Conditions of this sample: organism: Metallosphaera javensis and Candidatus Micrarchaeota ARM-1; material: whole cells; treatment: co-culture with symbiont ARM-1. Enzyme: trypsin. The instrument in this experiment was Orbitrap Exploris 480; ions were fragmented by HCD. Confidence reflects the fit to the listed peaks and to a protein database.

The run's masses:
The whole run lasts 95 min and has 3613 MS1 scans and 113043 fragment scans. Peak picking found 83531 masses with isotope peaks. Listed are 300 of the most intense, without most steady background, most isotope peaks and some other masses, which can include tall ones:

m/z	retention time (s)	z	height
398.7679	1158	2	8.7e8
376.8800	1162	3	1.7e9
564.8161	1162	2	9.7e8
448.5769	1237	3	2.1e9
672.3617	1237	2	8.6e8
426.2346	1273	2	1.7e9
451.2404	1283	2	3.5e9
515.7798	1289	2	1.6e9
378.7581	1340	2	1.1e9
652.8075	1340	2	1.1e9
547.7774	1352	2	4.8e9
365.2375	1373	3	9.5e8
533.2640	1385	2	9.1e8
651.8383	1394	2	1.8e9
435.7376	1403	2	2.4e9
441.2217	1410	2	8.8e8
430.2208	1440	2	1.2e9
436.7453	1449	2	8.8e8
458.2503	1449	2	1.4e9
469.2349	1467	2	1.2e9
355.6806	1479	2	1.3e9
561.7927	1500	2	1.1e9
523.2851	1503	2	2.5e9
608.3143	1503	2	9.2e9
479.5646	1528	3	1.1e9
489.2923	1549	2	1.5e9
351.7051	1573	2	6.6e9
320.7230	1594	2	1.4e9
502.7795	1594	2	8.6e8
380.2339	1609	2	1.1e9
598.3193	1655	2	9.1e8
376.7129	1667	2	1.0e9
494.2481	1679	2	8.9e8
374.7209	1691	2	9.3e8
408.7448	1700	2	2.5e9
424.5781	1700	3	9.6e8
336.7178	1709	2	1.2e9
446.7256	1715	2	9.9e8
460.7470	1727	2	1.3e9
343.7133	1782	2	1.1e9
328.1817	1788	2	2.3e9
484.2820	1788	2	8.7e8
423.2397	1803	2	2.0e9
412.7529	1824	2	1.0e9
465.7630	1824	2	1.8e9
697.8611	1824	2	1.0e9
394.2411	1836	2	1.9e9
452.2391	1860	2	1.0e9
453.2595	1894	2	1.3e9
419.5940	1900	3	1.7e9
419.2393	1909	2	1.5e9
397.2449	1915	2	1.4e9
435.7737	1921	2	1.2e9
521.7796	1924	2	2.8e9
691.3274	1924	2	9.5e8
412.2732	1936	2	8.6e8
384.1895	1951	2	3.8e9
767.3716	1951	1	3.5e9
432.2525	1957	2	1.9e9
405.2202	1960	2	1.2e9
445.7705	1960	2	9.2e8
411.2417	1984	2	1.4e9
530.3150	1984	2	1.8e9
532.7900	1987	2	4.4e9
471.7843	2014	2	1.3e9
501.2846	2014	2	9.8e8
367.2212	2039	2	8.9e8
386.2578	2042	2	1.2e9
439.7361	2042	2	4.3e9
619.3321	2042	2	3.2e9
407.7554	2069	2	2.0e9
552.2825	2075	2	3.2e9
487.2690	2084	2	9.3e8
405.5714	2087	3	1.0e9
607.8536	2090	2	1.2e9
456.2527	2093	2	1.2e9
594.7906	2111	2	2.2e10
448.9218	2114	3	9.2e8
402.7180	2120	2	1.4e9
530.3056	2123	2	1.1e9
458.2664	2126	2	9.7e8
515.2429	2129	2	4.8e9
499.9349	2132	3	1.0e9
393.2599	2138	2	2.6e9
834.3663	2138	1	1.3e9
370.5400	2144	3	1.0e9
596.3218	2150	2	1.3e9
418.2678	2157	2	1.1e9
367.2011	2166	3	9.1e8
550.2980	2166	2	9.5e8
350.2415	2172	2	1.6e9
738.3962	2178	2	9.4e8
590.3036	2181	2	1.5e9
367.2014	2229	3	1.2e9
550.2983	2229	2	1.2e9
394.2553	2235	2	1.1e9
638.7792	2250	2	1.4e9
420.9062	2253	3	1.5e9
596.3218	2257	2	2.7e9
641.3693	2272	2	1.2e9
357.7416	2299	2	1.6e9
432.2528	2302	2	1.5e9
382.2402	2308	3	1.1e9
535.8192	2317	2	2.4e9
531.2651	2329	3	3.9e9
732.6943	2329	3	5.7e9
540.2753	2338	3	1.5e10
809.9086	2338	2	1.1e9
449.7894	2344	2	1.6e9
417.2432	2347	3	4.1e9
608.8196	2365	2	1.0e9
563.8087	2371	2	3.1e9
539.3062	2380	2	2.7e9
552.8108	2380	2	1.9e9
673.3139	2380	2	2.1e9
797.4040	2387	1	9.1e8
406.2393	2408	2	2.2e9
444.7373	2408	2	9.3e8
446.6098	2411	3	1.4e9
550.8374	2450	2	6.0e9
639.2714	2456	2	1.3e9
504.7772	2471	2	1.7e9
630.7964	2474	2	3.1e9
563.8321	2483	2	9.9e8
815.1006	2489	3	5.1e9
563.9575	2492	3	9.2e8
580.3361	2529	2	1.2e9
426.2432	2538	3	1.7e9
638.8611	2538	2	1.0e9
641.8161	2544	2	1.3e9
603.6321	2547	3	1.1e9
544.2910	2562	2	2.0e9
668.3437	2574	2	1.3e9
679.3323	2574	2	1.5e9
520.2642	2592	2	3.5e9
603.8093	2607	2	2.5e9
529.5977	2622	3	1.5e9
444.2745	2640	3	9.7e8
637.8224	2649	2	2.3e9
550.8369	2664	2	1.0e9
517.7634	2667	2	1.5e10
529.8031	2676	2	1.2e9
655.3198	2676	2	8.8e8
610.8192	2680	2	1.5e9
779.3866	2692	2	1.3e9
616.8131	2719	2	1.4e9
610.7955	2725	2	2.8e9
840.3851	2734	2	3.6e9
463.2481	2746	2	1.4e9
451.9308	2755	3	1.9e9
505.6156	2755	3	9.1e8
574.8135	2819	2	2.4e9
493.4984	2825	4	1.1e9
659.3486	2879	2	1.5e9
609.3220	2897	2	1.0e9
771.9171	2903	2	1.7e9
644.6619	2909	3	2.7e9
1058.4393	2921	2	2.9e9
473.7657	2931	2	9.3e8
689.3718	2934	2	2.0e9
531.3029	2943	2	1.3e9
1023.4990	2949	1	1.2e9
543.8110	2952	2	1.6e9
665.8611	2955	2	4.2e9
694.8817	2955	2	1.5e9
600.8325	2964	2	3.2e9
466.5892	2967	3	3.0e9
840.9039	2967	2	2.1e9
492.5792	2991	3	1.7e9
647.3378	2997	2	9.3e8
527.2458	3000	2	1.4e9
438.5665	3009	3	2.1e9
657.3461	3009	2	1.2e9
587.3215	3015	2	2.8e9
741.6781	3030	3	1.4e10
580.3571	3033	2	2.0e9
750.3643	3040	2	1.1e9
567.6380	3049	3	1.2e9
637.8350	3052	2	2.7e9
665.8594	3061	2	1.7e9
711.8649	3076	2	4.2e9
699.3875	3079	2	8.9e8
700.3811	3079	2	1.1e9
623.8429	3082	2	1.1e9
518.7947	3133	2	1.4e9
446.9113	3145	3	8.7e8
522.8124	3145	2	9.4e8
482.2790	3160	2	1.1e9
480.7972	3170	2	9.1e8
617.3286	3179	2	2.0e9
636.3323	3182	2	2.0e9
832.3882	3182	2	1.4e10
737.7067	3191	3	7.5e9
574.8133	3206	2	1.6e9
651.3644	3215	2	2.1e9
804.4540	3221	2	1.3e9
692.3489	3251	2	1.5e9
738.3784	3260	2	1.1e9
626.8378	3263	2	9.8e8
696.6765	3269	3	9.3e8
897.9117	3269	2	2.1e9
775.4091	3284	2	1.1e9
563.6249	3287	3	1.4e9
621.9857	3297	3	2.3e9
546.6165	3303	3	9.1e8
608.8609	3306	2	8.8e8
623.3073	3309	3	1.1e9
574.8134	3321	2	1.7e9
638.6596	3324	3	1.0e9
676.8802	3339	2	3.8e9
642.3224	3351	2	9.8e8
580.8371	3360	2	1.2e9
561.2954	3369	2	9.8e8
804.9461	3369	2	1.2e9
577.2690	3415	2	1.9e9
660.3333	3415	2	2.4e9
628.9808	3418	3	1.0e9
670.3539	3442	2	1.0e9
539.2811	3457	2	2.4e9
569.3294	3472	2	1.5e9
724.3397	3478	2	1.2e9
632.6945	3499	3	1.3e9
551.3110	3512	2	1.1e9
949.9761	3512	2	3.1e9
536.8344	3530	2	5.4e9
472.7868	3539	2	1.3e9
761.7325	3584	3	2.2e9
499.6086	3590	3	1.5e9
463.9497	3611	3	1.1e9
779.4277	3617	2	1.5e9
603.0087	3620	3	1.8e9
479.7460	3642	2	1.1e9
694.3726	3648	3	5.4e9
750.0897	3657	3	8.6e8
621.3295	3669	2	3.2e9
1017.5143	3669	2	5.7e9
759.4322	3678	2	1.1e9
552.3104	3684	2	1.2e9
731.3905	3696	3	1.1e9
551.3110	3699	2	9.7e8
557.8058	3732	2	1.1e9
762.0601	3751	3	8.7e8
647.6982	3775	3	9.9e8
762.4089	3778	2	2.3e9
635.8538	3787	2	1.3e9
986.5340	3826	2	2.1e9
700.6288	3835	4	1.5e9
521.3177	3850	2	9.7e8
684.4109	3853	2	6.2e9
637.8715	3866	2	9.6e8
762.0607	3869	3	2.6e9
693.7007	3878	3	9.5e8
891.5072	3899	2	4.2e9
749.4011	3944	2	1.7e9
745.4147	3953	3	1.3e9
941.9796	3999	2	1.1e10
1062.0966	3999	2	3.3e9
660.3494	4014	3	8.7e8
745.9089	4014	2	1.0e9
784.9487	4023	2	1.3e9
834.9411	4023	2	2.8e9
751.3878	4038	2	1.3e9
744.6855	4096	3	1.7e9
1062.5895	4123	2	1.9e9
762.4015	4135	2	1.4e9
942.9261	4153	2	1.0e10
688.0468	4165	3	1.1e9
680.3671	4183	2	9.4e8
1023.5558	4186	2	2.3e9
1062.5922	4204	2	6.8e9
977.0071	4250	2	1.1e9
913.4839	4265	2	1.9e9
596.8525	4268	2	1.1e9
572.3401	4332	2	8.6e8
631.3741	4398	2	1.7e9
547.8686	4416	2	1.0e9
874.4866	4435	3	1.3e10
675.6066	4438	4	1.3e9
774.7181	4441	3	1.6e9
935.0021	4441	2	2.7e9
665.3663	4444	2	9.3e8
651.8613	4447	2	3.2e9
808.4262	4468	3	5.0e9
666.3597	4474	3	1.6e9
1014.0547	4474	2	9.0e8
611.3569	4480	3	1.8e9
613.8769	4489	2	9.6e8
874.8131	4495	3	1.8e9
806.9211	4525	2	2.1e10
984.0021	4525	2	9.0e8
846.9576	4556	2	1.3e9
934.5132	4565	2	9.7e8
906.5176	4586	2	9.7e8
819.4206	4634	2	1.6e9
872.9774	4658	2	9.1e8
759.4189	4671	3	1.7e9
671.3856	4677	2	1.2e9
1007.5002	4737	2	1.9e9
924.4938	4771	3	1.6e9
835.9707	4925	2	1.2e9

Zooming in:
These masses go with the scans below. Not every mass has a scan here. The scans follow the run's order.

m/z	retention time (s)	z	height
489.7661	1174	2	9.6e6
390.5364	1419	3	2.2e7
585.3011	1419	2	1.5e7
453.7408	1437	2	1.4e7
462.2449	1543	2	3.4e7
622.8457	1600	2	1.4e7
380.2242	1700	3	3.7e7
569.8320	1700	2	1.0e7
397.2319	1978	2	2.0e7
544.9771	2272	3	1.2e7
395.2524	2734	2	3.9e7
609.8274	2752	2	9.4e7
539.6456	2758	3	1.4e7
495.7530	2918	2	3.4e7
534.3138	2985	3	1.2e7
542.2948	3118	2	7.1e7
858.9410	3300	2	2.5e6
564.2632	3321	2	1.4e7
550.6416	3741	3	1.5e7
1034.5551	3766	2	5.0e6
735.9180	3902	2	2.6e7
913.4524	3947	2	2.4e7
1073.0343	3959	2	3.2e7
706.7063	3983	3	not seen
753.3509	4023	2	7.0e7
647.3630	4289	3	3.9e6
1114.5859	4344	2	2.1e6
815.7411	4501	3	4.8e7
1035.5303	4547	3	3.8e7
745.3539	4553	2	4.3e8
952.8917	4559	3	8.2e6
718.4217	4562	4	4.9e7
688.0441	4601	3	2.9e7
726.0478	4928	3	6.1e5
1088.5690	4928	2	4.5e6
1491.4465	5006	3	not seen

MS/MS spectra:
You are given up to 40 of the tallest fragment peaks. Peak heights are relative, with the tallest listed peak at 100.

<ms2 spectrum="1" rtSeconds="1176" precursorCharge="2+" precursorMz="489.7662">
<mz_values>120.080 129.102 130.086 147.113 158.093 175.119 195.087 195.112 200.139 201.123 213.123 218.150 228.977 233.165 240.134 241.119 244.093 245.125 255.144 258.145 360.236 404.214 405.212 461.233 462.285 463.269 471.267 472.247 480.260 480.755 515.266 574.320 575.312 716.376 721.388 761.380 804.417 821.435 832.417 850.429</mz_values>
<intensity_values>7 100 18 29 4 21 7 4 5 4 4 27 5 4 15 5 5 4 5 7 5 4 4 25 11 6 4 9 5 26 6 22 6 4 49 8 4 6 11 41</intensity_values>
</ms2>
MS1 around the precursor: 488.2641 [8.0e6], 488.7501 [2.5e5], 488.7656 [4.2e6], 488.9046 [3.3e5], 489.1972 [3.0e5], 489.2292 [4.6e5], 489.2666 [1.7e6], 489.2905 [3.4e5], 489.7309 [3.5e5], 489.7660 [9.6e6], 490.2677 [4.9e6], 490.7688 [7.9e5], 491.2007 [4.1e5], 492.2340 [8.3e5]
Annotated peaks: none
Possible identities: no confident match

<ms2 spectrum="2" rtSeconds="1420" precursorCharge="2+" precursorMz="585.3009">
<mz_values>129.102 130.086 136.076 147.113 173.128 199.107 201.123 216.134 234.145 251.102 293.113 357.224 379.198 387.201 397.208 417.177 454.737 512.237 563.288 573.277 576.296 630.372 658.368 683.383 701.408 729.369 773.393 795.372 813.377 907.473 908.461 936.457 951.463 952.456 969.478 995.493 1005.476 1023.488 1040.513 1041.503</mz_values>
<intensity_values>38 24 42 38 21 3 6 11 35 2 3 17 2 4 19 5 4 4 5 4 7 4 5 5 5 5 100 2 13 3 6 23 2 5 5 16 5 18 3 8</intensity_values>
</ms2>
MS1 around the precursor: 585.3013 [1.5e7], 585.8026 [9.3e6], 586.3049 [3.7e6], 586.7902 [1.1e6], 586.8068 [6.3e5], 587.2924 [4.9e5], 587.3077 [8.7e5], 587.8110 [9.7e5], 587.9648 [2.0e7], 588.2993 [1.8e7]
Annotated peaks: 147.113: y1 +K, 234.145: y2 +S, 397.208: y3 +Y, 512.237: y4 +D, 813.377: y7 +PGF, 969.478: y8 +R, 201.123: b2 +TV, 357.224: b3 +R, 658.368: b6 +PGF, 773.393: b7 +D, 387.201: b7²⁺, 936.457: b8 +Y, 1023.488: b9 +S, 129.102: y1-H2O, 130.086: y1-NH3, 216.134: y2-H2O, 379.198: y3-H2O, 795.372: y7-H2O, 951.463: y8-H2O, 952.456: y8-NH3, 1005.476: b9-H2O, 173.128: a2, 630.372: a6, 908.461: a8, 995.493: a9, 576.296: parent-H2O²⁺, 251.102: int(YS), 417.177: int(PGFD), 136.076: immonium Y
Possible identities:
* TVRPGFDYSK 99%

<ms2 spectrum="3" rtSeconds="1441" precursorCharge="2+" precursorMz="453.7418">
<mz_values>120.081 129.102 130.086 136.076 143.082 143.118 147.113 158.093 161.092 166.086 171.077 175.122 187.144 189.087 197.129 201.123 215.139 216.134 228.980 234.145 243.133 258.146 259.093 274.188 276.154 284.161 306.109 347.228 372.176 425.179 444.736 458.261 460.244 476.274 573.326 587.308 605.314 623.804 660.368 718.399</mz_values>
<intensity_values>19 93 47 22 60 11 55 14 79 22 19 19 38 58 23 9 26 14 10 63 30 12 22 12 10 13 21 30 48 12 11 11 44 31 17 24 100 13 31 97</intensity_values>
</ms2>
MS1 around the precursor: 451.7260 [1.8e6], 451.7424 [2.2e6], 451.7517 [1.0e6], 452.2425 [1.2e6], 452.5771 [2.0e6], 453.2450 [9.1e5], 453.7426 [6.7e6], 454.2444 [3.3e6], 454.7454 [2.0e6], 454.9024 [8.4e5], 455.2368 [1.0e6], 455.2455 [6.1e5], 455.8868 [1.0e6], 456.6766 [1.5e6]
Annotated peaks: 147.113: y1 +K, 234.145: y2 +S, 347.228: y3 +I, 476.274: y4 +E, 605.314: y5 +E, 718.399: y6 +I, 189.087: b2 +ST, 129.102: y1-H2O, 130.086: y1-NH3, 216.134: y2-H2O, 458.261: y4-H2O, 587.308: y5-H2O, 171.077: b2-H2O, 284.161: b3-H2O, 161.092: a2, 444.736: parent-H2O²⁺, 187.144: int(TI-CO), 197.129: int(TI-H2O), 201.123: int(IS), 215.139: int(TI), 243.133: int(IE), 259.093: int(EE), 372.176: int(IEE)
Possible identities:
* STIEEISK 99%

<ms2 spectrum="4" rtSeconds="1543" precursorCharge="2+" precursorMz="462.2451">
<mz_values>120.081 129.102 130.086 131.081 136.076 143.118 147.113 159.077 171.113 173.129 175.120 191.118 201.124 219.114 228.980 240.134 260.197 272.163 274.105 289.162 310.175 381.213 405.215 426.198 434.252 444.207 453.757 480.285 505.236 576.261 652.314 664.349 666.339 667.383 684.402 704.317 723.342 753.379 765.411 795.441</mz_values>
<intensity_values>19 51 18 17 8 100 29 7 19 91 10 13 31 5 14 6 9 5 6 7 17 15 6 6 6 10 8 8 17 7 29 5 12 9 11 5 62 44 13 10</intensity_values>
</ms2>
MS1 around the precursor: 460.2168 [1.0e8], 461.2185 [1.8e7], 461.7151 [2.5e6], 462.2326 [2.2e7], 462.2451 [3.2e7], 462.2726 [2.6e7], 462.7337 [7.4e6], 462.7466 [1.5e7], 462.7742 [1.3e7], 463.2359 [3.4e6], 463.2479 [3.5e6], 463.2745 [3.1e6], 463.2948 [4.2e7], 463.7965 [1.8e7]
Annotated peaks: none
Possible identities: unidentified

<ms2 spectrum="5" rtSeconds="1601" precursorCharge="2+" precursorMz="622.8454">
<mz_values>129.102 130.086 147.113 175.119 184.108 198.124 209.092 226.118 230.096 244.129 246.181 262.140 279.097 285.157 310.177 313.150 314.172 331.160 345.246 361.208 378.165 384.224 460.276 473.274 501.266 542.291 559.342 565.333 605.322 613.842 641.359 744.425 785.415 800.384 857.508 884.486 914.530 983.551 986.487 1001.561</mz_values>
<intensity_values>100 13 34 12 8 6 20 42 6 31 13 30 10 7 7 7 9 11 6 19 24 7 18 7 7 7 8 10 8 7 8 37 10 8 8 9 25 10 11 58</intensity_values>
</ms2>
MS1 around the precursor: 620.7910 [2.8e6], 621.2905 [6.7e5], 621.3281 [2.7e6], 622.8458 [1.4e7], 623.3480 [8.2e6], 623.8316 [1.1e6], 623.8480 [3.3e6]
Annotated peaks: 147.113: y1 +K, 262.140: y2 +D, 361.208: y3 +V, 460.276: y4 +V, 559.342: y5 +V, 744.425: y7 +GQ, 857.508: y8 +I, 914.530: y9 +G, 1001.561: y10 +S, 565.333: y11²⁺ +K, 244.129: b2 +DK, 331.160: b3 +S, 501.266: b5 +GI, 785.415: b8 +GQV, 884.486: b9 +V, 983.551: b10 +V, 129.102: y1-H2O, 130.086: y1-NH3, 226.118: b2-H2O, 313.150: b3-H2O, 473.274: a5, 613.842: parent-H2O²⁺, 285.157: int(GQV), 314.172: int(VVD), 384.224: int(GQVV)
Possible identities:
* DKSGIGQVVVDK 99%

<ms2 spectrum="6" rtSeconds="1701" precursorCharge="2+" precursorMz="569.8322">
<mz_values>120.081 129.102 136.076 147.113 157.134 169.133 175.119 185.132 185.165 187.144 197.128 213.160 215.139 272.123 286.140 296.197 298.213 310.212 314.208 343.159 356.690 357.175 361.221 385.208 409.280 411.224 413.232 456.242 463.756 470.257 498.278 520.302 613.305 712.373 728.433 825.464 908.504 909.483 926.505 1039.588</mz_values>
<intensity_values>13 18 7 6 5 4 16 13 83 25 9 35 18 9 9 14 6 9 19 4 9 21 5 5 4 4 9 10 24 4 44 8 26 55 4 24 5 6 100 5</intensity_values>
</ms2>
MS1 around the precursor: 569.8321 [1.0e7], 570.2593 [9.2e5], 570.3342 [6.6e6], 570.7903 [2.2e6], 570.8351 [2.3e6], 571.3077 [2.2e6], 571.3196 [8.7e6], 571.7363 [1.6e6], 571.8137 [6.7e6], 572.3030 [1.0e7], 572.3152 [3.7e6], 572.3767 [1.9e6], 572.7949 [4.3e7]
Annotated peaks: 175.119: y1 +R, 361.221: y3 +SV, 498.278: y4 +H, 613.305: y5 +D, 712.373: y6 +V, 356.690: y6²⁺, 825.464: y7 +I, 413.232: y7²⁺, 926.505: y8 +T, 463.756: y8²⁺, 1039.588: y9 +I, 520.302: y9²⁺, 213.160: b2 +VI, 314.208: b3 +T, 909.483: y8-NH3, 296.197: b3-H2O, 409.280: b4-H2O, 185.165: a2, 187.144: int(IT-CO), 197.128: int(IT-H2O), 215.139: int(IT)
Possible identities:
* VITIVDHSVR 99%

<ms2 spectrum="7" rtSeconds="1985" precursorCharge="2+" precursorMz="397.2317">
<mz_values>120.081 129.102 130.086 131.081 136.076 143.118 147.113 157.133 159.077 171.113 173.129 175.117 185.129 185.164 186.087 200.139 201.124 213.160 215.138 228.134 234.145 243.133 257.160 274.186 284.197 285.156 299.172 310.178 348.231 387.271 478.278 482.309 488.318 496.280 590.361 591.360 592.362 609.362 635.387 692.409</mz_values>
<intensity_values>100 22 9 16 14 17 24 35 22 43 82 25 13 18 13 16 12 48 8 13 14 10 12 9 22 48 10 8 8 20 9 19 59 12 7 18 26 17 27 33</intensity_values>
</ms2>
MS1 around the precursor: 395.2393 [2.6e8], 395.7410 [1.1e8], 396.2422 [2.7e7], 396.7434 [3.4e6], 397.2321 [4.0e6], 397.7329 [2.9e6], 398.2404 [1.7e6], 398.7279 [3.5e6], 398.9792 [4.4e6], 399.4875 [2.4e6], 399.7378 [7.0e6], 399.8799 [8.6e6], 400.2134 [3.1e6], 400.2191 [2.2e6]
Annotated peaks: 175.117: y1 +R, 274.186: y2 +V, 387.271: y3 +I, 488.318: y4 +T, 635.387: y5 +F, 692.409: y6 +G, 159.077: b2 +TG, 257.160: y2-NH3, 131.081: a2, 120.081: immonium F
Possible identities:
* TGFTIVR 99%

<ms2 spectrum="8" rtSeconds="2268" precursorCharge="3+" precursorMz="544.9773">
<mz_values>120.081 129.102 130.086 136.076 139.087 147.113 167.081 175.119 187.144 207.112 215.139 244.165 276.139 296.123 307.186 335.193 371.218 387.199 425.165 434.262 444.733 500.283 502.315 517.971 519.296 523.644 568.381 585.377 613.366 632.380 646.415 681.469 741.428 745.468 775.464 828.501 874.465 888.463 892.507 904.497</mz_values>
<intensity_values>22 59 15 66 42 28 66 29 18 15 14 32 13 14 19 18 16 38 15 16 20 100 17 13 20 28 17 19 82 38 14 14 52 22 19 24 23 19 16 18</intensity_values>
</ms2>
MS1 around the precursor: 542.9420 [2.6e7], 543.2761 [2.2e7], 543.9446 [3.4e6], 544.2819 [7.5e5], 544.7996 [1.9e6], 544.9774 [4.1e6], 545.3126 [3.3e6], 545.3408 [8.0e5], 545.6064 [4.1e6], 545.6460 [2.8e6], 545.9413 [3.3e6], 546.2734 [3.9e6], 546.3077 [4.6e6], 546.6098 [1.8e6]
Annotated peaks: 147.113: y1 +K, 244.165: y2 +P, 519.296: y4 +M[Oxidation]K, 632.380: y5 +L, 745.468: y6 +L, 892.507: y7 +M[Oxidation], 387.199: b3 +RTE, 500.283: b4 +I, 613.366: b5 +L, 307.186: b5²⁺, 741.428: b6 +Q, 371.218: b6²⁺, 888.463: b7 +M[Oxidation], 444.733: b7²⁺, 129.102: y1-H2O, 130.086: y1-NH3, 568.381: y5-CH4SO, 681.469: y6-CH4SO, 828.501: y7-CH4SO, 523.644: parent-CH4SO³⁺, 276.139: int(M[Oxidation]K)
Possible identities:
* RTEILQM[Oxidation]LLM[Oxidation]KPK 99%

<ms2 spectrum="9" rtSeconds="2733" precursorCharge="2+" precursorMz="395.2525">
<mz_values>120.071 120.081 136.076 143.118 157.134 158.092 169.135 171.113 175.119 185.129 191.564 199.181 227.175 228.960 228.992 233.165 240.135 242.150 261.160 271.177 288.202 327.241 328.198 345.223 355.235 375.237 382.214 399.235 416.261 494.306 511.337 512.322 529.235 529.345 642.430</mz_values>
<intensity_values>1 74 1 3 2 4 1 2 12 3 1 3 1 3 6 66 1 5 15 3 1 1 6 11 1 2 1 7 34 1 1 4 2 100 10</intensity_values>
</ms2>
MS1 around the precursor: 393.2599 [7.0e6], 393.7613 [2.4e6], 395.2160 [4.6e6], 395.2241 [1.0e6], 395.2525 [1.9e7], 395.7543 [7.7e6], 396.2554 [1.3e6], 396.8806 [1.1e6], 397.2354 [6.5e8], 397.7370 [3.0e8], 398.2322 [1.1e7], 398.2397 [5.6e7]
Annotated peaks: 175.119: y1 +R, 288.202: y2 +I, 345.223: y3 +G, 416.261: y4 +A, 529.345: y5 +I, 642.430: y6 +I, 261.160: b2 +FI, 158.092: y1-NH3, 271.177: y2-NH3, 328.198: y3-NH3, 399.235: y4-NH3, 512.322: y5-NH3, 233.165: a2, 143.118: int(GI-CO), 157.134: int(IA-CO), 171.113: int(GI), 185.129: int(IA), 199.181: int(II-CO), 227.175: int(II), 242.150: int(IAG), 355.235: int(IIAG), 120.081: immonium F
Possible identities:
* FIIAGIR 99%

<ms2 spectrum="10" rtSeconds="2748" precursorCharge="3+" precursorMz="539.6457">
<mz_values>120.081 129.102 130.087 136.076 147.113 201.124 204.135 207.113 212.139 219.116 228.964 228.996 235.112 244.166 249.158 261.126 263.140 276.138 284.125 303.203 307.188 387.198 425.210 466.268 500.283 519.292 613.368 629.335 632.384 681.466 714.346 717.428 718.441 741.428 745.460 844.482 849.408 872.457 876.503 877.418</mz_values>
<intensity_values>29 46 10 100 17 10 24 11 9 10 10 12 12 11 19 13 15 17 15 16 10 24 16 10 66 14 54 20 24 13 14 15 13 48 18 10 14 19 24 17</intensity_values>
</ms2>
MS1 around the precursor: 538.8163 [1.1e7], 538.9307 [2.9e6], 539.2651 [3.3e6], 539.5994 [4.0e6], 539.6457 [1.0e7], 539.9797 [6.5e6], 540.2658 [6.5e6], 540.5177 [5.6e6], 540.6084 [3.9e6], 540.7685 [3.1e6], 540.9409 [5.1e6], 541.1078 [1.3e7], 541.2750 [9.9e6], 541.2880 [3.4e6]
Relative to scan 8, this peptide measures about 15.99 Da lighter. Recurring here: scan 8's b5, b5²⁺, b6, y1, y2, y4, y5 and y6. Moved by the same mass: scan 8's b7 to 872.457, y7 to 876.503.
Annotated peaks: 147.113: y1 +K, 244.166: y2 +P, 519.292: y4 +M[Oxidation]K, 632.384: y5 +L, 745.460: y6 +L, 876.503: y7 +M, 387.198: b3 +RTE, 500.283: b4 +I, 613.368: b5 +L, 307.188: b5²⁺, 741.428: b6 +Q, 872.457: b7 +M, 129.102: y1-H2O, 130.087: y1-NH3, 681.466: y6-CH4SO
Possible identities:
* RTEILQMLLM[Oxidation]KPK 99%

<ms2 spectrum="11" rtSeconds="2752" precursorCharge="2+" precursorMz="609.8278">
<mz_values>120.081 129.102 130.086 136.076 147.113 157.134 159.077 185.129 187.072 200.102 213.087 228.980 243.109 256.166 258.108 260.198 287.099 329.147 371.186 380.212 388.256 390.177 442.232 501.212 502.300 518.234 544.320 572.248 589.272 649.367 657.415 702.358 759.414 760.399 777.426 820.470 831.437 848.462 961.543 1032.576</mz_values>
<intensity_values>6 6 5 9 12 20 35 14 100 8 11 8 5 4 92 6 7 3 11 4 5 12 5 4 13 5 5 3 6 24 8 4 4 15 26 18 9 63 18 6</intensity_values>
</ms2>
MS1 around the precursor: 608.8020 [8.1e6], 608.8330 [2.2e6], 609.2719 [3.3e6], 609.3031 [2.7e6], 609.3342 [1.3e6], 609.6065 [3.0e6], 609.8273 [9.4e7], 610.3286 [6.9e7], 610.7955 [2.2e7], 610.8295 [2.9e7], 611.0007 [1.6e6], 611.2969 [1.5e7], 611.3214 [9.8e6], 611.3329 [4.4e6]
Annotated peaks: 147.113: y1 +K, 260.198: y2 +I, 388.256: y3 +Q, 502.300: y4 +N, 649.367: y5 +F, 777.426: y6 +Q, 848.462: y7 +A, 961.543: y8 +L, 1032.576: y9 +A, 187.072: b2 +DA, 258.108: b3 +A, 442.232: b5 +LA, 129.102: y1-H2O, 130.086: y1-NH3, 760.399: y6-NH3, 831.437: y7-NH3, 159.077: a2, 157.134: int(AL-CO), 185.129: int(AL), 200.102: int(AQ), 243.109: int(NQ), 256.166: int(AAL), 390.177: int(QFN), 518.234: int(QFNQ), 120.081: immonium F
Possible identities:
* DAALAQFNQIK 99%

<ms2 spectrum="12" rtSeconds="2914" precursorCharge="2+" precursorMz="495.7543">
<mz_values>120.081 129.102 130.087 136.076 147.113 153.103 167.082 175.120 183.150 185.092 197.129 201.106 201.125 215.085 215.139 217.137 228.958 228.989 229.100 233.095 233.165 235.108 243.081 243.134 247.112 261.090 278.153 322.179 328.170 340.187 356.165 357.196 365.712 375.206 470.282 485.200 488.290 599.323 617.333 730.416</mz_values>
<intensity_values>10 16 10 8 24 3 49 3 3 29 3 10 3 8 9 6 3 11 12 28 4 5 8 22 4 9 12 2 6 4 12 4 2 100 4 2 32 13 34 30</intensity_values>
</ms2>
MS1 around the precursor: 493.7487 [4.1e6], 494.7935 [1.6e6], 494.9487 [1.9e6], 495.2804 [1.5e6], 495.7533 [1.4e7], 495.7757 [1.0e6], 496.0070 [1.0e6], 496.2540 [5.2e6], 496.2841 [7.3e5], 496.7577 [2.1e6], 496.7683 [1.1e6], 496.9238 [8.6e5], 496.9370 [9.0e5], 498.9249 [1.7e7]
Annotated peaks: 147.113: y1 +K, 278.153: y2 +M, 375.206: y3 +P, 488.290: y4 +L, 617.333: y5 +E, 730.416: y6 +I, 365.712: y6²⁺, 261.090: b2 +EM, 129.102: y1-H2O, 130.087: y1-NH3, 470.282: y4-H2O, 599.323: y5-H2O, 357.196: y6-NH3²⁺, 243.081: b2-H2O, 356.165: b3-H2O, 233.095: a2, 201.106: int(PM-CO), 215.139: int(IE-CO), 229.100: int(PM), 243.134: int(IE), 340.187: int(ELP)
Possible identities:
* EMIELPMK 99%

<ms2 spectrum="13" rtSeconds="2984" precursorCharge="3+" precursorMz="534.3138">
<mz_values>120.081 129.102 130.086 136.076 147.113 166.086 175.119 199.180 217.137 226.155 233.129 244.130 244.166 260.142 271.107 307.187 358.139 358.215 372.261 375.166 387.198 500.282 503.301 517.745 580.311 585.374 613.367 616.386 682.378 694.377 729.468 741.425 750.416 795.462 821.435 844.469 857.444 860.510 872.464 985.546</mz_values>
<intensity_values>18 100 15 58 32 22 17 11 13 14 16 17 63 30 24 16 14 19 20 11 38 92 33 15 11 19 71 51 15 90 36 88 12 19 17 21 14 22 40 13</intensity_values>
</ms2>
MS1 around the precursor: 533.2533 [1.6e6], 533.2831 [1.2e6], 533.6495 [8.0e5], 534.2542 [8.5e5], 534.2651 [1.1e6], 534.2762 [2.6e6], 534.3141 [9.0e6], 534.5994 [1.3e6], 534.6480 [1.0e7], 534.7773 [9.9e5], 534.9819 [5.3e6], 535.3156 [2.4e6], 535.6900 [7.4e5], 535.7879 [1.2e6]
Compared with scan 10, this peptide measures about 16.00 Da lighter. Recurring here: scan 10's b3, b4, b5, b5²⁺, b6, b7, y1 and y2. Shifted by that mass: that scan's y4 to 503.301, y5 to 616.386, y6 to 729.468, y7 to 860.510.
Annotated peaks: 147.113: y1 +K, 244.166: y2 +P, 372.261: y3 +K, 503.301: y4 +M, 616.386: y5 +L, 729.468: y6 +L, 860.510: y7 +M, 387.198: b3 +RTE, 500.282: b4 +I, 613.367: b5 +L, 307.187: b5²⁺, 741.425: b6 +Q, 872.464: b7 +M, 985.546: b8 +L, 129.102: y1-H2O, 130.086: y1-NH3, 226.155: y2-H2O, 585.374: a5, 844.469: a7, 260.142: int(MK), 358.215: int(MLL)
Possible identities:
* RTEILQMLLMKPK 99%

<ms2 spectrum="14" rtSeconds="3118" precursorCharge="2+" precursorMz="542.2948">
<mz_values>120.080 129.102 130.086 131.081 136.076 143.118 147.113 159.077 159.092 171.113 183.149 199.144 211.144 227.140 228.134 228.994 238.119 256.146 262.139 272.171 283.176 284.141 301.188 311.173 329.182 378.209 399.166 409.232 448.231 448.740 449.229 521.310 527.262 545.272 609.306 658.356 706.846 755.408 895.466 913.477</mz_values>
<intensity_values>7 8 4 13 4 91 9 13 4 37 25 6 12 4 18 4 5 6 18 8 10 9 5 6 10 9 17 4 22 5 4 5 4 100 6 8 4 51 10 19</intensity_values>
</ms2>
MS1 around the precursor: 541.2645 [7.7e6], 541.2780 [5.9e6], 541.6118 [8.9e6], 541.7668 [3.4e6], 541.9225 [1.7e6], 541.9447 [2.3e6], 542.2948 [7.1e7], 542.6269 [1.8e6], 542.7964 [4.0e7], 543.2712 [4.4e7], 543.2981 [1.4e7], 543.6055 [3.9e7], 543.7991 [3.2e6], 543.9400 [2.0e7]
Annotated peaks: 147.113: y1 +K, 262.139: y2 +D, 545.272: y4 +PW, 658.356: y5 +L, 755.408: y6 +P, 378.209: y6²⁺, 913.477: y8 +GT, 171.113: b2 +GL, 228.134: b3 +G, 329.182: b4 +T, 129.102: y1-H2O, 130.086: y1-NH3, 527.262: y4-H2O, 895.466: y8-H2O, 311.173: b4-H2O, 521.310: b6-H2O, 143.118: a2, 301.188: a4, 131.081: int(GT-CO), 159.077: int(GT), 183.149: int(PL-CO), 211.144: int(PL), 256.146: int(PW-CO), 284.141: int(PW), 399.166: int(PWD), 609.306: int(PLPWD), 159.092: immonium W
Possible identities:
* GLGTPLPWDK 99%

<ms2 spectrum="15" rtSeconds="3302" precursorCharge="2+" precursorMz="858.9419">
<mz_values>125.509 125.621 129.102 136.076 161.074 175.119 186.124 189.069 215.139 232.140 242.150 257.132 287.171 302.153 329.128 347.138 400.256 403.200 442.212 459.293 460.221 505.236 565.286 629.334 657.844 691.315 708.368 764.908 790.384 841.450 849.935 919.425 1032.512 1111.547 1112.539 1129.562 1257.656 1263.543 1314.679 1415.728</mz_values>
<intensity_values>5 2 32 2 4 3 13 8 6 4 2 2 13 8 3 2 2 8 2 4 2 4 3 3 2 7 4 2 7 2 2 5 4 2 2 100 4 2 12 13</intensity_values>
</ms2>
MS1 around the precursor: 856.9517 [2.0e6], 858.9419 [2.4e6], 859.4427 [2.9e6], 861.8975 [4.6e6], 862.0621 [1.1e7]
Annotated peaks: none
Possible identities: unidentified

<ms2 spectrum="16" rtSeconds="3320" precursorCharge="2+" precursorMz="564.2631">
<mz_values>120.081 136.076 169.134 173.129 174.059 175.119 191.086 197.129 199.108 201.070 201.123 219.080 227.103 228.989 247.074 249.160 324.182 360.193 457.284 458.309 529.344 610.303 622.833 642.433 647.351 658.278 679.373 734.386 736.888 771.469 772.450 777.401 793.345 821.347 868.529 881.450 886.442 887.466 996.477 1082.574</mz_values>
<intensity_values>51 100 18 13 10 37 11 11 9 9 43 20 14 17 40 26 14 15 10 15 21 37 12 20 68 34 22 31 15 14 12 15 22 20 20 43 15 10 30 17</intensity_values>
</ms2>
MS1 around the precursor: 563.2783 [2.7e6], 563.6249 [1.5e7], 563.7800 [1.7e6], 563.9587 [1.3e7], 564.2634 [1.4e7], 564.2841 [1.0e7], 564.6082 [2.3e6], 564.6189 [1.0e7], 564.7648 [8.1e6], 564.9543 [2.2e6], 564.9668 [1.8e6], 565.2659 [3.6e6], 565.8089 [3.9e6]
Annotated peaks: 175.119: y1 +R, 647.351: y5, 324.182: y5²⁺, 734.386: y6 +S, 881.450: y7 +F, 996.477: y8 +D, 247.074: b2 +MD, 219.080: a2, 120.081: immonium F
Possible identities:
* MDFSPFVER 99%
Probable second peptide in the scan: RADEEGYPEIAGLLR [z=3] - 458.309: y4, 529.344: y5, 642.433: y6, 658.278: b6, 771.469: y7, 821.347: b7, 868.529: y8

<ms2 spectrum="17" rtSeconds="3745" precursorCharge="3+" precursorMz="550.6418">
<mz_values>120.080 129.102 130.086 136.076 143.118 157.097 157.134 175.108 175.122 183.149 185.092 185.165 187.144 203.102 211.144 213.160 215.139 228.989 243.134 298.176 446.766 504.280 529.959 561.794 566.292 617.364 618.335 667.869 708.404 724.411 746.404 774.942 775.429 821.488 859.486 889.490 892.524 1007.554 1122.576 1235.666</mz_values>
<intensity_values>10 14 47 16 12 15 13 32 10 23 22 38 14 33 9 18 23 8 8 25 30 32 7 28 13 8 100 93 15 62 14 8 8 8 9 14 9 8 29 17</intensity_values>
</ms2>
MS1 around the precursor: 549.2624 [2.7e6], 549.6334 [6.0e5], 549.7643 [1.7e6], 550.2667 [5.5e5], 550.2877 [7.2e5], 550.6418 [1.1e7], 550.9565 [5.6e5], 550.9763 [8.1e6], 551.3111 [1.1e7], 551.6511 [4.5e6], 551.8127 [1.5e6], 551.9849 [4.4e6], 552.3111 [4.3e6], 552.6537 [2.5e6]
Annotated peaks: 708.404: y5, 821.488: y6 +L, 892.524: y7 +A, 446.766: y7²⁺, 1007.554: y8 +D, 504.280: y8²⁺, 1122.576: y9 +D, 561.794: y9²⁺, 1235.666: y10 +I, 618.335: y10²⁺, 667.869: y11²⁺ +V, 724.411: y12²⁺ +L, 774.942: y13²⁺ +T, 203.102: b2 +TT, 129.102: y1-H2O, 130.086: y1-NH3, 185.092: b2-H2O, 298.176: b3-H2O, 175.108: a2, 185.165: int(LV-CO), 187.144: int(TL-CO), 213.160: int(LV), 215.139: int(TL), 243.134: int(VE[Methyl]), 136.076: immonium Y
Possible identities:
* TTLVIDDALRYVE[Methyl]K 50%
* TTLVIDDALR[Methyl]YVEK 35%
Too few site-determining ions to place the modification firmly.

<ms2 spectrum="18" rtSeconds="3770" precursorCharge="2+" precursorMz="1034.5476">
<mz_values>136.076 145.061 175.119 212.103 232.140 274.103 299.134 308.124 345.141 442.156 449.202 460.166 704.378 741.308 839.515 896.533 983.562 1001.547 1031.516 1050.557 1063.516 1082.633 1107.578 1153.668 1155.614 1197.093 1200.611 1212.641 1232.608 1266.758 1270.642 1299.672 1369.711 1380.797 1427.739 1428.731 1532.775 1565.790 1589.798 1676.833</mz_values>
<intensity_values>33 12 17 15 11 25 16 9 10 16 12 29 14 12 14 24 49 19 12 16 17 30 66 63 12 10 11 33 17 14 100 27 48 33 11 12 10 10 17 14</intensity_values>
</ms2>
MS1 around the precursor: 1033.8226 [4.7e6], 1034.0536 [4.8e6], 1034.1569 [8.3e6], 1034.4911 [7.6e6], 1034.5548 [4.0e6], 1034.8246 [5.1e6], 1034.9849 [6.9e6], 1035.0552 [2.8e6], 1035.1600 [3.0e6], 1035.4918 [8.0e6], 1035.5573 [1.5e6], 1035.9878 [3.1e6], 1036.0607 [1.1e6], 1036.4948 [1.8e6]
Annotated peaks: 175.119: y1 +R, 839.515: y9, 896.533: y10 +G, 983.562: y11 +S, 1082.633: y12 +V, 1153.668: y13 +A, 1266.758: y14 +I, 1380.797: y15 +N, 212.103: int(GPG), 299.134: int(SGPG)
Possible identities:
* GMPN[Deamidated]SSINIAVSGPGVVAGAIR 85%

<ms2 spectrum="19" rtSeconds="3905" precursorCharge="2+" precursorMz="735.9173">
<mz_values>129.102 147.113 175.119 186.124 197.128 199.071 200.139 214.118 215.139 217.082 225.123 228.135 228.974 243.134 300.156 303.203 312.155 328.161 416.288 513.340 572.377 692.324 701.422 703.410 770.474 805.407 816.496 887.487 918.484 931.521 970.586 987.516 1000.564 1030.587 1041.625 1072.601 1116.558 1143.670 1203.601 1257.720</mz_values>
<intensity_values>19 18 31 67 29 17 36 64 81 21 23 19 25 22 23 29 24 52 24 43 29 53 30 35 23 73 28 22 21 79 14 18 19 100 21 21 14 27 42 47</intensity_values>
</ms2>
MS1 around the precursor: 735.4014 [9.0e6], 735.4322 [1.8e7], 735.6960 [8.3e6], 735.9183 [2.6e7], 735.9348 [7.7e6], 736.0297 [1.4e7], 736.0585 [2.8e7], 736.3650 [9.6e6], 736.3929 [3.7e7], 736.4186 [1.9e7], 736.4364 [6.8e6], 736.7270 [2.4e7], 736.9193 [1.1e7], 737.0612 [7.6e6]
Annotated peaks: 175.119: y1 +R, 703.410: y6, 816.496: y7 +I, 931.521: y8 +D, 1030.587: y9 +V, 1143.670: y10 +I, 1257.720: y11 +N, 214.118: b2 +NV, 328.161: b3 +N, 186.124: a2
Possible identities:
* NVNIVDISQTVLR 99%
Probable second peptide in the scan: KGDEYVIITDGSNLEGVLGVK [z=3] - 147.113: y1, 303.203: y3, 416.288: y4, 572.377: y6, 692.324: b6, 701.422: y7, 805.407: b7, 1072.601: y11

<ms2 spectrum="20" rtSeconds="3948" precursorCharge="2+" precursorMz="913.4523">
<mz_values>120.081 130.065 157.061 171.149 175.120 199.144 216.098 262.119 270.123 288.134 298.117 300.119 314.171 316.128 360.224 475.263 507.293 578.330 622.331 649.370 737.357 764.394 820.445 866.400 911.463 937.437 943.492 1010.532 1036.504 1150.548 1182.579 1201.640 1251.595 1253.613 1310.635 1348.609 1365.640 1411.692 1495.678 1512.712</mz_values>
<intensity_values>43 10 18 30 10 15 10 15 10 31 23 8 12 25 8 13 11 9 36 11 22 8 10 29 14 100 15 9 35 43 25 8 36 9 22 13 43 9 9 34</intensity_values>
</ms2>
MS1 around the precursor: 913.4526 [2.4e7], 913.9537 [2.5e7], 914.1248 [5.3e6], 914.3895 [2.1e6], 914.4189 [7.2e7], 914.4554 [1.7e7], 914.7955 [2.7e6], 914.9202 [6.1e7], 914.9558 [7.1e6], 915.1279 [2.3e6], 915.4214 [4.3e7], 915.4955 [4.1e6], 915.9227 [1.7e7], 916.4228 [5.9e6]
Annotated peaks: 360.224: y3 +NVK, 507.293: y4 +F, 578.330: y5 +A, 649.370: y6 +A, 764.394: y7 +D, 911.463: y8 +F, 1010.532: y9 +V, 1182.579: y11 +GD, 1253.613: y12 +A, 1310.635: y13 +G, 1411.692: y14 +T, 199.144: b2 +VV, 314.171: b3 +D, 171.149: a2, 120.081: immonium F
Possible identities:
* VVDTTGAGDVFDAAFNVK 99%

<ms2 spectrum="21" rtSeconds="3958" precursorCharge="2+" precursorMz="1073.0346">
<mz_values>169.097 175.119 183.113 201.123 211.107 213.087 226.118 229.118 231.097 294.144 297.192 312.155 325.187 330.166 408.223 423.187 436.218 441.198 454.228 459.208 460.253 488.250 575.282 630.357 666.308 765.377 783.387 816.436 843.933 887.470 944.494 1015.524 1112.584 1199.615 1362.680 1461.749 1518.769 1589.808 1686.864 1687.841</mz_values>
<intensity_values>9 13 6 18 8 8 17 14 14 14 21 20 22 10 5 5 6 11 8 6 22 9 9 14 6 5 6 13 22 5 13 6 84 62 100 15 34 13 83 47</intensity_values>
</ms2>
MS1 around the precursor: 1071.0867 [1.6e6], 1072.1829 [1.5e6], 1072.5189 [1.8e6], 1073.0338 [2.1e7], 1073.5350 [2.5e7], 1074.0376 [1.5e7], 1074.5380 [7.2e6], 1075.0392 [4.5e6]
Annotated peaks: none
Possible identities: unassigned

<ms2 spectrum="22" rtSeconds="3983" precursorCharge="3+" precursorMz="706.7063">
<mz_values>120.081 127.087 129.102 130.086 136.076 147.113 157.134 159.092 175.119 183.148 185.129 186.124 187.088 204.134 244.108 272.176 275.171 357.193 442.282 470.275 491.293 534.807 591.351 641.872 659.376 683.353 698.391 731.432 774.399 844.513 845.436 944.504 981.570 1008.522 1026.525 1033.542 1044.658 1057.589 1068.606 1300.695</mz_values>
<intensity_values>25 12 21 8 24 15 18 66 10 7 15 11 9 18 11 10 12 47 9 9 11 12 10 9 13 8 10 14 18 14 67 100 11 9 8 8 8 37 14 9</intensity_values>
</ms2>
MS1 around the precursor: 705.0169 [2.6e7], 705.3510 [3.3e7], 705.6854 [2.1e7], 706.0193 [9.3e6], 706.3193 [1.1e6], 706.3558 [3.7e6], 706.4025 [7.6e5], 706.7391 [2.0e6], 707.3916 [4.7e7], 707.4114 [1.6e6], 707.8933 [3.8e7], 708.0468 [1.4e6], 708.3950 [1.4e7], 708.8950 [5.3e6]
Annotated peaks: none
Possible identities: unassigned
Seems to contain ions of: LGWIVADEEIIR [z=2] - 175.119: y1, 357.193: b3, 470.275: b4, 659.376: y5, 774.399: y6, 845.436: y7, 944.504: y8, 1057.589: y9, 1300.695: y11

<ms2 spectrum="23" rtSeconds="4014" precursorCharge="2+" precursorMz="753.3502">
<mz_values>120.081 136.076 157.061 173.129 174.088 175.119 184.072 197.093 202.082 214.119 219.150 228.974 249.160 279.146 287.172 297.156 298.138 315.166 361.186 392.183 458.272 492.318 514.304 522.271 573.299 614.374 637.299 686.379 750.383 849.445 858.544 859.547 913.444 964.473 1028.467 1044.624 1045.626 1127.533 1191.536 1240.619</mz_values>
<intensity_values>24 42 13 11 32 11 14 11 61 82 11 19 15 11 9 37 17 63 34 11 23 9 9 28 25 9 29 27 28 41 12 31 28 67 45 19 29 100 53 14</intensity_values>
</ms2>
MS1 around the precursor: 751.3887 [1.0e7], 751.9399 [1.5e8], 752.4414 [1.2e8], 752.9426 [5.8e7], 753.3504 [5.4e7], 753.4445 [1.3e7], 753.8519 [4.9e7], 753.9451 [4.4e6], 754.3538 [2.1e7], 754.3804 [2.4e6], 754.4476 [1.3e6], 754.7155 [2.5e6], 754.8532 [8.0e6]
Annotated peaks: 175.119: y1 +R, 522.271: y4 +SIM[Oxidation], 637.299: y5 +D, 750.383: y6 +L, 913.444: y7 +Y, 1028.467: y8 +D, 1191.536: y9 +Y, 202.082: b2 +NS, 315.166: b3 +L, 458.272: y4-CH4SO, 573.299: y5-CH4SO, 686.379: y6-CH4SO, 849.445: y7-CH4SO, 964.473: y8-CH4SO, 1127.533: y9-CH4SO, 1240.619: y10-CH4SO, 184.072: b2-H2O, 297.156: b3-H2O, 298.138: b3-NH3, 174.088: a2, 287.172: a3, 392.183: int(LYD), 136.076: immonium Y
Possible identities:
* NSLYDYLDSIM[Oxidation]R 99%

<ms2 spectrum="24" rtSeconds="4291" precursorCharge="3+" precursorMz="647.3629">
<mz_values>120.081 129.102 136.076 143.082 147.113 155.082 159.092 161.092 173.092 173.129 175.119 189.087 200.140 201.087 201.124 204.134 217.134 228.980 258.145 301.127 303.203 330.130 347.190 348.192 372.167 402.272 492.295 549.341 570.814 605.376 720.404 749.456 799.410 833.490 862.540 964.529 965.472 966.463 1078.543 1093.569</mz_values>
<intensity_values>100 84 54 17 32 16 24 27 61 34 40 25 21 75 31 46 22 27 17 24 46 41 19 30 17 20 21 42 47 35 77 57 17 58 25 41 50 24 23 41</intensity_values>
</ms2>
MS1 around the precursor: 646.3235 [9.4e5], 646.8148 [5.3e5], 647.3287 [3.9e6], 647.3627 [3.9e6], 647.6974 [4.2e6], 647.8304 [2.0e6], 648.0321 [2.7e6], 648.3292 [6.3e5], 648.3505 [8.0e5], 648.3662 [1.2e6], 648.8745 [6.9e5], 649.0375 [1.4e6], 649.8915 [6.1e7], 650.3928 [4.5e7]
Annotated peaks: 147.113: y1 +K, 204.134: y2 +G, 303.203: y3 +V, 402.272: y4 +V, 549.341: y5 +F, 749.456: y7 +SI, 862.540: y8 +I, 189.087: b2 +ST, 1078.543: b9, 129.102: y1-H2O, 161.092: a2, 348.192: int(SIF), 120.081: immonium F, 136.076: immonium Y
Possible identities:
* STNLYEKELISIFVVGK 99%

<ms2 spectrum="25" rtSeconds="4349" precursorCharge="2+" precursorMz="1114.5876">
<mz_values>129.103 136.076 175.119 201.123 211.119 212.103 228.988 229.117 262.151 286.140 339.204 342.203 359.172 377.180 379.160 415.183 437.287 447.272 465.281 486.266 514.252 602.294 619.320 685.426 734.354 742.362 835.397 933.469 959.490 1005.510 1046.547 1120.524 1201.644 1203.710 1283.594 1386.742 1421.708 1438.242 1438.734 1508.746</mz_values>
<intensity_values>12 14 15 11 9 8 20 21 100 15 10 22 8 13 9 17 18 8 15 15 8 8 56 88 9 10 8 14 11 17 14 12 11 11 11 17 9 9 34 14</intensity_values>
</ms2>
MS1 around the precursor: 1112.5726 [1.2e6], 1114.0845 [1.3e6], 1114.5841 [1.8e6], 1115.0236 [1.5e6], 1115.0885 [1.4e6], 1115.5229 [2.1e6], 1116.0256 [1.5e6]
Annotated peaks: 685.426: y6, 1386.742: y13, 229.117: b2 +VE, 286.140: b3 +G, 415.183: b4 +E, 514.252: b5 +V, 742.362: b7 +LD, 129.103: y1-H2O, 201.123: a2, 339.204: int(PIQ), 342.203: int(EVL)
Possible identities:
* VEGEVLDVGC[Carbamidomethyl]GNSLIPIQLSK at M+1 90%

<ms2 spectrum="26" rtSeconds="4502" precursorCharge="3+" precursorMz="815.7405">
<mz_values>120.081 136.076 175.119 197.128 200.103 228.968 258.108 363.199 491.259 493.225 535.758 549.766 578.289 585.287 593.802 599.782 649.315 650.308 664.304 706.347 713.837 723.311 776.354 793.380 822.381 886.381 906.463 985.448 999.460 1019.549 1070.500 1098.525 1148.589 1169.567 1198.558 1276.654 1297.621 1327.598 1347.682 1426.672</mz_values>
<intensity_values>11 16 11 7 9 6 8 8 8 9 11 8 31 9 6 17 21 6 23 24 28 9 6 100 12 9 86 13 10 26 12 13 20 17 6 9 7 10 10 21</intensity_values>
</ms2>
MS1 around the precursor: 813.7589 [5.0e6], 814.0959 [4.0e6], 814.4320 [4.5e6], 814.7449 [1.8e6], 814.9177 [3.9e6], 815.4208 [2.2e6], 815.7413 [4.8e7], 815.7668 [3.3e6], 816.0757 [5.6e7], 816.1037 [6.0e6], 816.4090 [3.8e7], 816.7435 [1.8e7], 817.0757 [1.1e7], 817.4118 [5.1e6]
Annotated peaks: none
Possible identities: unassigned

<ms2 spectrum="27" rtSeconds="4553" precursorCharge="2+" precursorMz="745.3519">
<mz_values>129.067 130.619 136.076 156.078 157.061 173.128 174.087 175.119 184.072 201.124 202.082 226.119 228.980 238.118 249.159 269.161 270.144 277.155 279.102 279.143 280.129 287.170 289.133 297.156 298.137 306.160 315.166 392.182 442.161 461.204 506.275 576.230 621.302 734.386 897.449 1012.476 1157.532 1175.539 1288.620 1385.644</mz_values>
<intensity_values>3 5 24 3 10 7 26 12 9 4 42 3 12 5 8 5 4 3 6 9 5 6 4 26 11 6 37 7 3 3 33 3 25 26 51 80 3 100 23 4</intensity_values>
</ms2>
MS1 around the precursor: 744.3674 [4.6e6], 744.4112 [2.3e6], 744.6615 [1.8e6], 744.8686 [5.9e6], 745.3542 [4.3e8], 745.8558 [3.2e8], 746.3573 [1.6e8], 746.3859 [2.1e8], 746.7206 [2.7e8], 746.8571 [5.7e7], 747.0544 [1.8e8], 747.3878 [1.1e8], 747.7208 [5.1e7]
Compared with scan 23, the neutral mass is about 16.00 Da lighter. The peaks in common include scan 23's b2, b3 and y1. Moved by the same mass: scan 23's y4 to 506.275, y5 to 621.302, y6 to 734.386, y7 to 897.449, y8 to 1012.476.
Annotated peaks: 175.119: y1 +R, 306.160: y2 +M, 506.275: y4 +SI, 621.302: y5 +D, 734.386: y6 +L, 897.449: y7 +Y, 1012.476: y8 +D, 1175.539: y9 +Y, 1288.620: y10 +L, 202.082: b2 +NS, 315.166: b3 +L, 289.133: y2-NH3, 1157.532: y9-H2O, 184.072: b2-H2O, 297.156: b3-H2O, 298.137: b3-NH3, 461.204: b4-NH3, 576.230: b5-NH3, 174.087: a2, 287.170: a3, 173.128: int(SL-CO), 201.124: int(SL), 249.159: int(LY-CO), 277.155: int(LY), 392.182: int(LYD), 442.161: int(YDY), 136.076: immonium Y
Possible identities:
* NSLYDYLDSIMR 99%

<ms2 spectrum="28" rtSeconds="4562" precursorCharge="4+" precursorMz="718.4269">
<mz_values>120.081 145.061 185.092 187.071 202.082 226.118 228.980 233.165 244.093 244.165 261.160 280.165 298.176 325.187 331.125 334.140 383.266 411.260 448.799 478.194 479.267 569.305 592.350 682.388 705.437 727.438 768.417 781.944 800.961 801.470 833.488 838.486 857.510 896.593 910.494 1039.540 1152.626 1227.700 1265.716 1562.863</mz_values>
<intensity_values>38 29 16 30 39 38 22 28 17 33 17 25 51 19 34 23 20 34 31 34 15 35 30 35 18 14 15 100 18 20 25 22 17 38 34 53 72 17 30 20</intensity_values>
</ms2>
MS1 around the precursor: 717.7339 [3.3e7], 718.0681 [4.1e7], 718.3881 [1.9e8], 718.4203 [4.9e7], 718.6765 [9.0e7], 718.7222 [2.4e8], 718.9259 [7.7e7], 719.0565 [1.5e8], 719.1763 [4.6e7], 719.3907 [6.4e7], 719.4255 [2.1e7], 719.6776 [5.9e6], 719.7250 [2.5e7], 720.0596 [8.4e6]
Annotated peaks: 896.593: y7, 448.799: y7²⁺, 1227.700: y10 +ESD, 727.438: y12²⁺ +LI, 800.961: y13²⁺ +F, 857.510: y14²⁺ +I, 479.267: b4, 592.350: b5 +I, 705.437: b6 +L, 833.488: b7 +Q, 325.187: int(PQV), 120.081: immonium F
Possible identities:
* HIVEILQPQVIFLIESDPE[Methyl]LILK[Methyl]R 35%

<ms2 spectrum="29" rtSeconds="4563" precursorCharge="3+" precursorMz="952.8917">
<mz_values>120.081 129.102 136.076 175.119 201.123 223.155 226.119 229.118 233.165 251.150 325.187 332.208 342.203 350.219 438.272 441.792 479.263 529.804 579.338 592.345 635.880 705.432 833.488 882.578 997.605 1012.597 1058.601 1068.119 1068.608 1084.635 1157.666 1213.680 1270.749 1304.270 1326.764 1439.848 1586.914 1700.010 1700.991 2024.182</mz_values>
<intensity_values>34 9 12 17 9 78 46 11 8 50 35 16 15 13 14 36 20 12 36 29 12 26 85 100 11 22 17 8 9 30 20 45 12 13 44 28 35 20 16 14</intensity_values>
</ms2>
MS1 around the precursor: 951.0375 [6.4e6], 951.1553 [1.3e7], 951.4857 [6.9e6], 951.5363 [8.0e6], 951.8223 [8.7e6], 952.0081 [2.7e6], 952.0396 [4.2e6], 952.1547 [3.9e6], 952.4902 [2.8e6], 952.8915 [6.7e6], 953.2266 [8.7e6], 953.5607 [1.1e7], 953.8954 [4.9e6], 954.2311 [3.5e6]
Annotated peaks: 175.119: y1 +R, 882.578: y7, 441.792: y7²⁺, 997.605: y8 +D, 1084.635: y9 +S, 1213.680: y10 +E, 1326.764: y11 +I, 1439.848: y12 +L, 1586.914: y13 +F, 1700.010: y14 +I, 2024.182: y17 +PQV, 1012.597: y17²⁺, 251.150: b2 +HI, 350.219: b3 +V, 479.263: b4 +E, 592.345: b5 +I, 705.432: b6 +L, 833.488: b7 +Q, 1058.601: b9 +PQ, 529.804: b9²⁺, 1157.666: b10 +V, 579.338: b10²⁺, 1270.749: b11 +I, 635.880: b11²⁺, 1068.119: y18-NH3²⁺, 332.208: b3-H2O, 223.155: a2, 201.123: int(VE-CO), 226.119: int(QP), 229.118: int(VE), 325.187: int(PQV), 342.203: int(IVE), 438.272: int(PQVI), 120.081: immonium F
Possible identities:
* HIVEILQPQVIFLIESDPELILK[Methyl]R 65%
* HIVEILQPQVIFLIESDPE[Methyl]LILKR 20%
Too few site-determining ions to place the modification firmly.

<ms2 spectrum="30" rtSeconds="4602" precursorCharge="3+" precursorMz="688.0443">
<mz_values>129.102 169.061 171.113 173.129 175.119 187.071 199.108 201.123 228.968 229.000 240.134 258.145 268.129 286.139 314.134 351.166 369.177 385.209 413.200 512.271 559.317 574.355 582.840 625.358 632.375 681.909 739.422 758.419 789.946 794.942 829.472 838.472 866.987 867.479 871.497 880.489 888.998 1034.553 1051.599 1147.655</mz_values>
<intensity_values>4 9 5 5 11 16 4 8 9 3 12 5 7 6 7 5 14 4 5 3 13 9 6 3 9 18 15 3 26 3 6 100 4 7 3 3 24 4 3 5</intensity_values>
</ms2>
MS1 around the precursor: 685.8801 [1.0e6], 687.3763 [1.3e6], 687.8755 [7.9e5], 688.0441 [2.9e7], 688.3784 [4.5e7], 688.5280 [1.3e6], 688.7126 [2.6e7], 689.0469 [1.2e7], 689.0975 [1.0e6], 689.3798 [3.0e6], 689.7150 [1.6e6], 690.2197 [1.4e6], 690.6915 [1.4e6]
Annotated peaks: 175.119: y1 +R, 1051.599: y8, 582.840: y9²⁺ +L, 632.375: y10²⁺ +V, 681.909: y11²⁺ +V, 739.422: y12²⁺ +D, 789.946: y13²⁺ +T, 838.472: y14²⁺ +P, 888.998: y15²⁺ +T, 187.071: b2 +EG, 286.139: b3 +V, 758.419: y6-NH3, 871.497: y7-NH3, 1034.553: y8-NH3, 1147.655: y9-NH3, 829.472: y14-H2O²⁺, 880.489: y15-NH3²⁺, 169.061: b2-H2O, 268.129: b3-H2O, 369.177: b4-H2O, 258.145: a3, 171.113: int(TP-CO), 173.129: int(VT-CO), 199.108: int(TP), 201.123: int(VT), 314.134: int(PTD), 413.200: int(PTDV), 512.271: int(PTDVV), 625.358: int(PTDVVL)
Possible identities:
* EGVTPTDVVLYITETLRR 99%

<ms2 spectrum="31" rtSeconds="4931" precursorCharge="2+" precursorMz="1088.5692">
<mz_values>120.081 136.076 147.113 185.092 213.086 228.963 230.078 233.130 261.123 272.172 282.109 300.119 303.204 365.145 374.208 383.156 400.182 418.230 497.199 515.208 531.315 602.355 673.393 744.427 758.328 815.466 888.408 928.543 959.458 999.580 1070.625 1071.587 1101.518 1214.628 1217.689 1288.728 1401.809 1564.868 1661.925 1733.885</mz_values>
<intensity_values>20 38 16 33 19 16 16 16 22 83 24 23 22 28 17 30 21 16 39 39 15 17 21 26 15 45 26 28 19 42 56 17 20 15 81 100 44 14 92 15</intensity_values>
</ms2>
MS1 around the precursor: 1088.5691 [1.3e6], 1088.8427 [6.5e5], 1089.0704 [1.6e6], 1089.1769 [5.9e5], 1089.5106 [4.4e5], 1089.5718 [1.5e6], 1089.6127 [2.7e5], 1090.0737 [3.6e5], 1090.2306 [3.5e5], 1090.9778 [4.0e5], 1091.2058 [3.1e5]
Annotated peaks: 147.113: y1 +K, 303.204: y3 +GV, 418.230: y4 +D, 531.315: y5 +L, 602.355: y6 +A, 673.393: y7 +A, 744.427: y8 +A, 815.466: y9 +A, 928.543: y10 +I, 999.580: y11 +A, 1070.625: y12 +A, 1217.689: y13 +F, 1288.728: y14 +A, 1401.809: y15 +L, 1564.868: y16 +Y, 1661.925: y17 +P, 213.086: b2 +DP, 300.119: b3 +S, 515.208: b5 +TN, 888.408: b8 +PYL, 959.458: b9 +A, 282.109: b3-H2O, 383.156: b4-H2O, 497.199: b5-H2O, 185.092: a2, 233.130: int(PY-CO), 261.123: int(PY), 374.208: int(PYL), 400.182: int(PSTN), 120.081: immonium F, 136.076: immonium Y
Possible identities:
* DPSTNPYLAFAAIAAAALDGVK 99%

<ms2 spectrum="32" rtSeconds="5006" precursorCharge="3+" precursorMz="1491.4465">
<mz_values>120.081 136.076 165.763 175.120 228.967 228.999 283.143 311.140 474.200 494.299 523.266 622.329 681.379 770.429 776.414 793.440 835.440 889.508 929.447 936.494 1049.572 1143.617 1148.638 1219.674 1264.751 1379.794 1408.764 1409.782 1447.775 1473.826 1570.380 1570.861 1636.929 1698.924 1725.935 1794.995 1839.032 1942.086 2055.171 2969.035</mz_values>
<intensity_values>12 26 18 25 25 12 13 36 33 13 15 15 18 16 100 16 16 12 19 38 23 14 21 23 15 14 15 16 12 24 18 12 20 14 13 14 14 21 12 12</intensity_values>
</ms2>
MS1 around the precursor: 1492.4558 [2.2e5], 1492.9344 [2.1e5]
Annotated peaks: 175.120: y1 +R, 776.414: y6, 889.508: y7 +I, 1408.764: y12, 311.140: b2 +FY, 474.200: b3 +Y, 283.143: a2, 120.081: immonium F, 136.076: immonium Y
Possible identities:
* FYYLFEDVAWLEQALIAYALDVITSKGYSLVIPPYMLR at M+1 35%
* FYYLFEDVAWLEQ[Deamidated]ALIAYALDVITSKGYSLVIPPYMLR 5%
A deamidated peptide is hard to tell from a heavier isotope of the unmodified one.

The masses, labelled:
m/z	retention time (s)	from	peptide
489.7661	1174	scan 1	unknown
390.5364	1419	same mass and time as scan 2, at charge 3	TVRPGFDYSK
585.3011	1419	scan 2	TVRPGFDYSK
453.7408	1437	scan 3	STIEEISK
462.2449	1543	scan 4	unknown
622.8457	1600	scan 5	DKSGIGQVVVDK
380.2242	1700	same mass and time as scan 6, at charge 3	VITIVDHSVR
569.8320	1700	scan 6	VITIVDHSVR
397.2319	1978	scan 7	TGFTIVR
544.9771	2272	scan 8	RTEILQM[Oxidation]LLM[Oxidation]KPK
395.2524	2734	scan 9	FIIAGIR
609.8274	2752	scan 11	DAALAQFNQIK
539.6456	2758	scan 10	RTEILQMLLM[Oxidation]KPK
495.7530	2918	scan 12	EMIELPMK
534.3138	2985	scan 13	RTEILQMLLMKPK
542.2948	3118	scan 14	GLGTPLPWDK
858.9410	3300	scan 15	unknown
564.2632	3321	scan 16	MDFSPFVER
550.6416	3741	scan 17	TTLVIDDALRYVE[Methyl]K (site uncertain)
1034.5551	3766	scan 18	GMPN[Deamidated]SSINIAVSGPGVVAGAIR
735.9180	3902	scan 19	NVNIVDISQTVLR
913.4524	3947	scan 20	VVDTTGAGDVFDAAFNVK
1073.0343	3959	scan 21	unknown
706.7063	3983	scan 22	unknown
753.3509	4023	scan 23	NSLYDYLDSIM[Oxidation]R
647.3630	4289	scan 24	STNLYEKELISIFVVGK
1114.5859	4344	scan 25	VEGEVLDVGC[Carbamidomethyl]GNSLIPIQLSK at M+1
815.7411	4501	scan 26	unknown
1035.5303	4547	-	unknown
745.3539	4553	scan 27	NSLYDYLDSIMR
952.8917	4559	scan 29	HIVEILQPQVIFLIESDPELILK[Methyl]R (site uncertain)
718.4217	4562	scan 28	HIVEILQPQVIFLIESDPE[Methyl]LILK[Methyl]R (only a guess)
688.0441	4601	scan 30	EGVTPTDVVLYITETLRR
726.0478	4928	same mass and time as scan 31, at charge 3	DPSTNPYLAFAAIAAAALDGVK
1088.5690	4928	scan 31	DPSTNPYLAFAAIAAAALDGVK
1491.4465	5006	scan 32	FYYLFEDVAWLEQALIAYALDVITSKGYSLVIPPYMLR at M+1 (only a guess)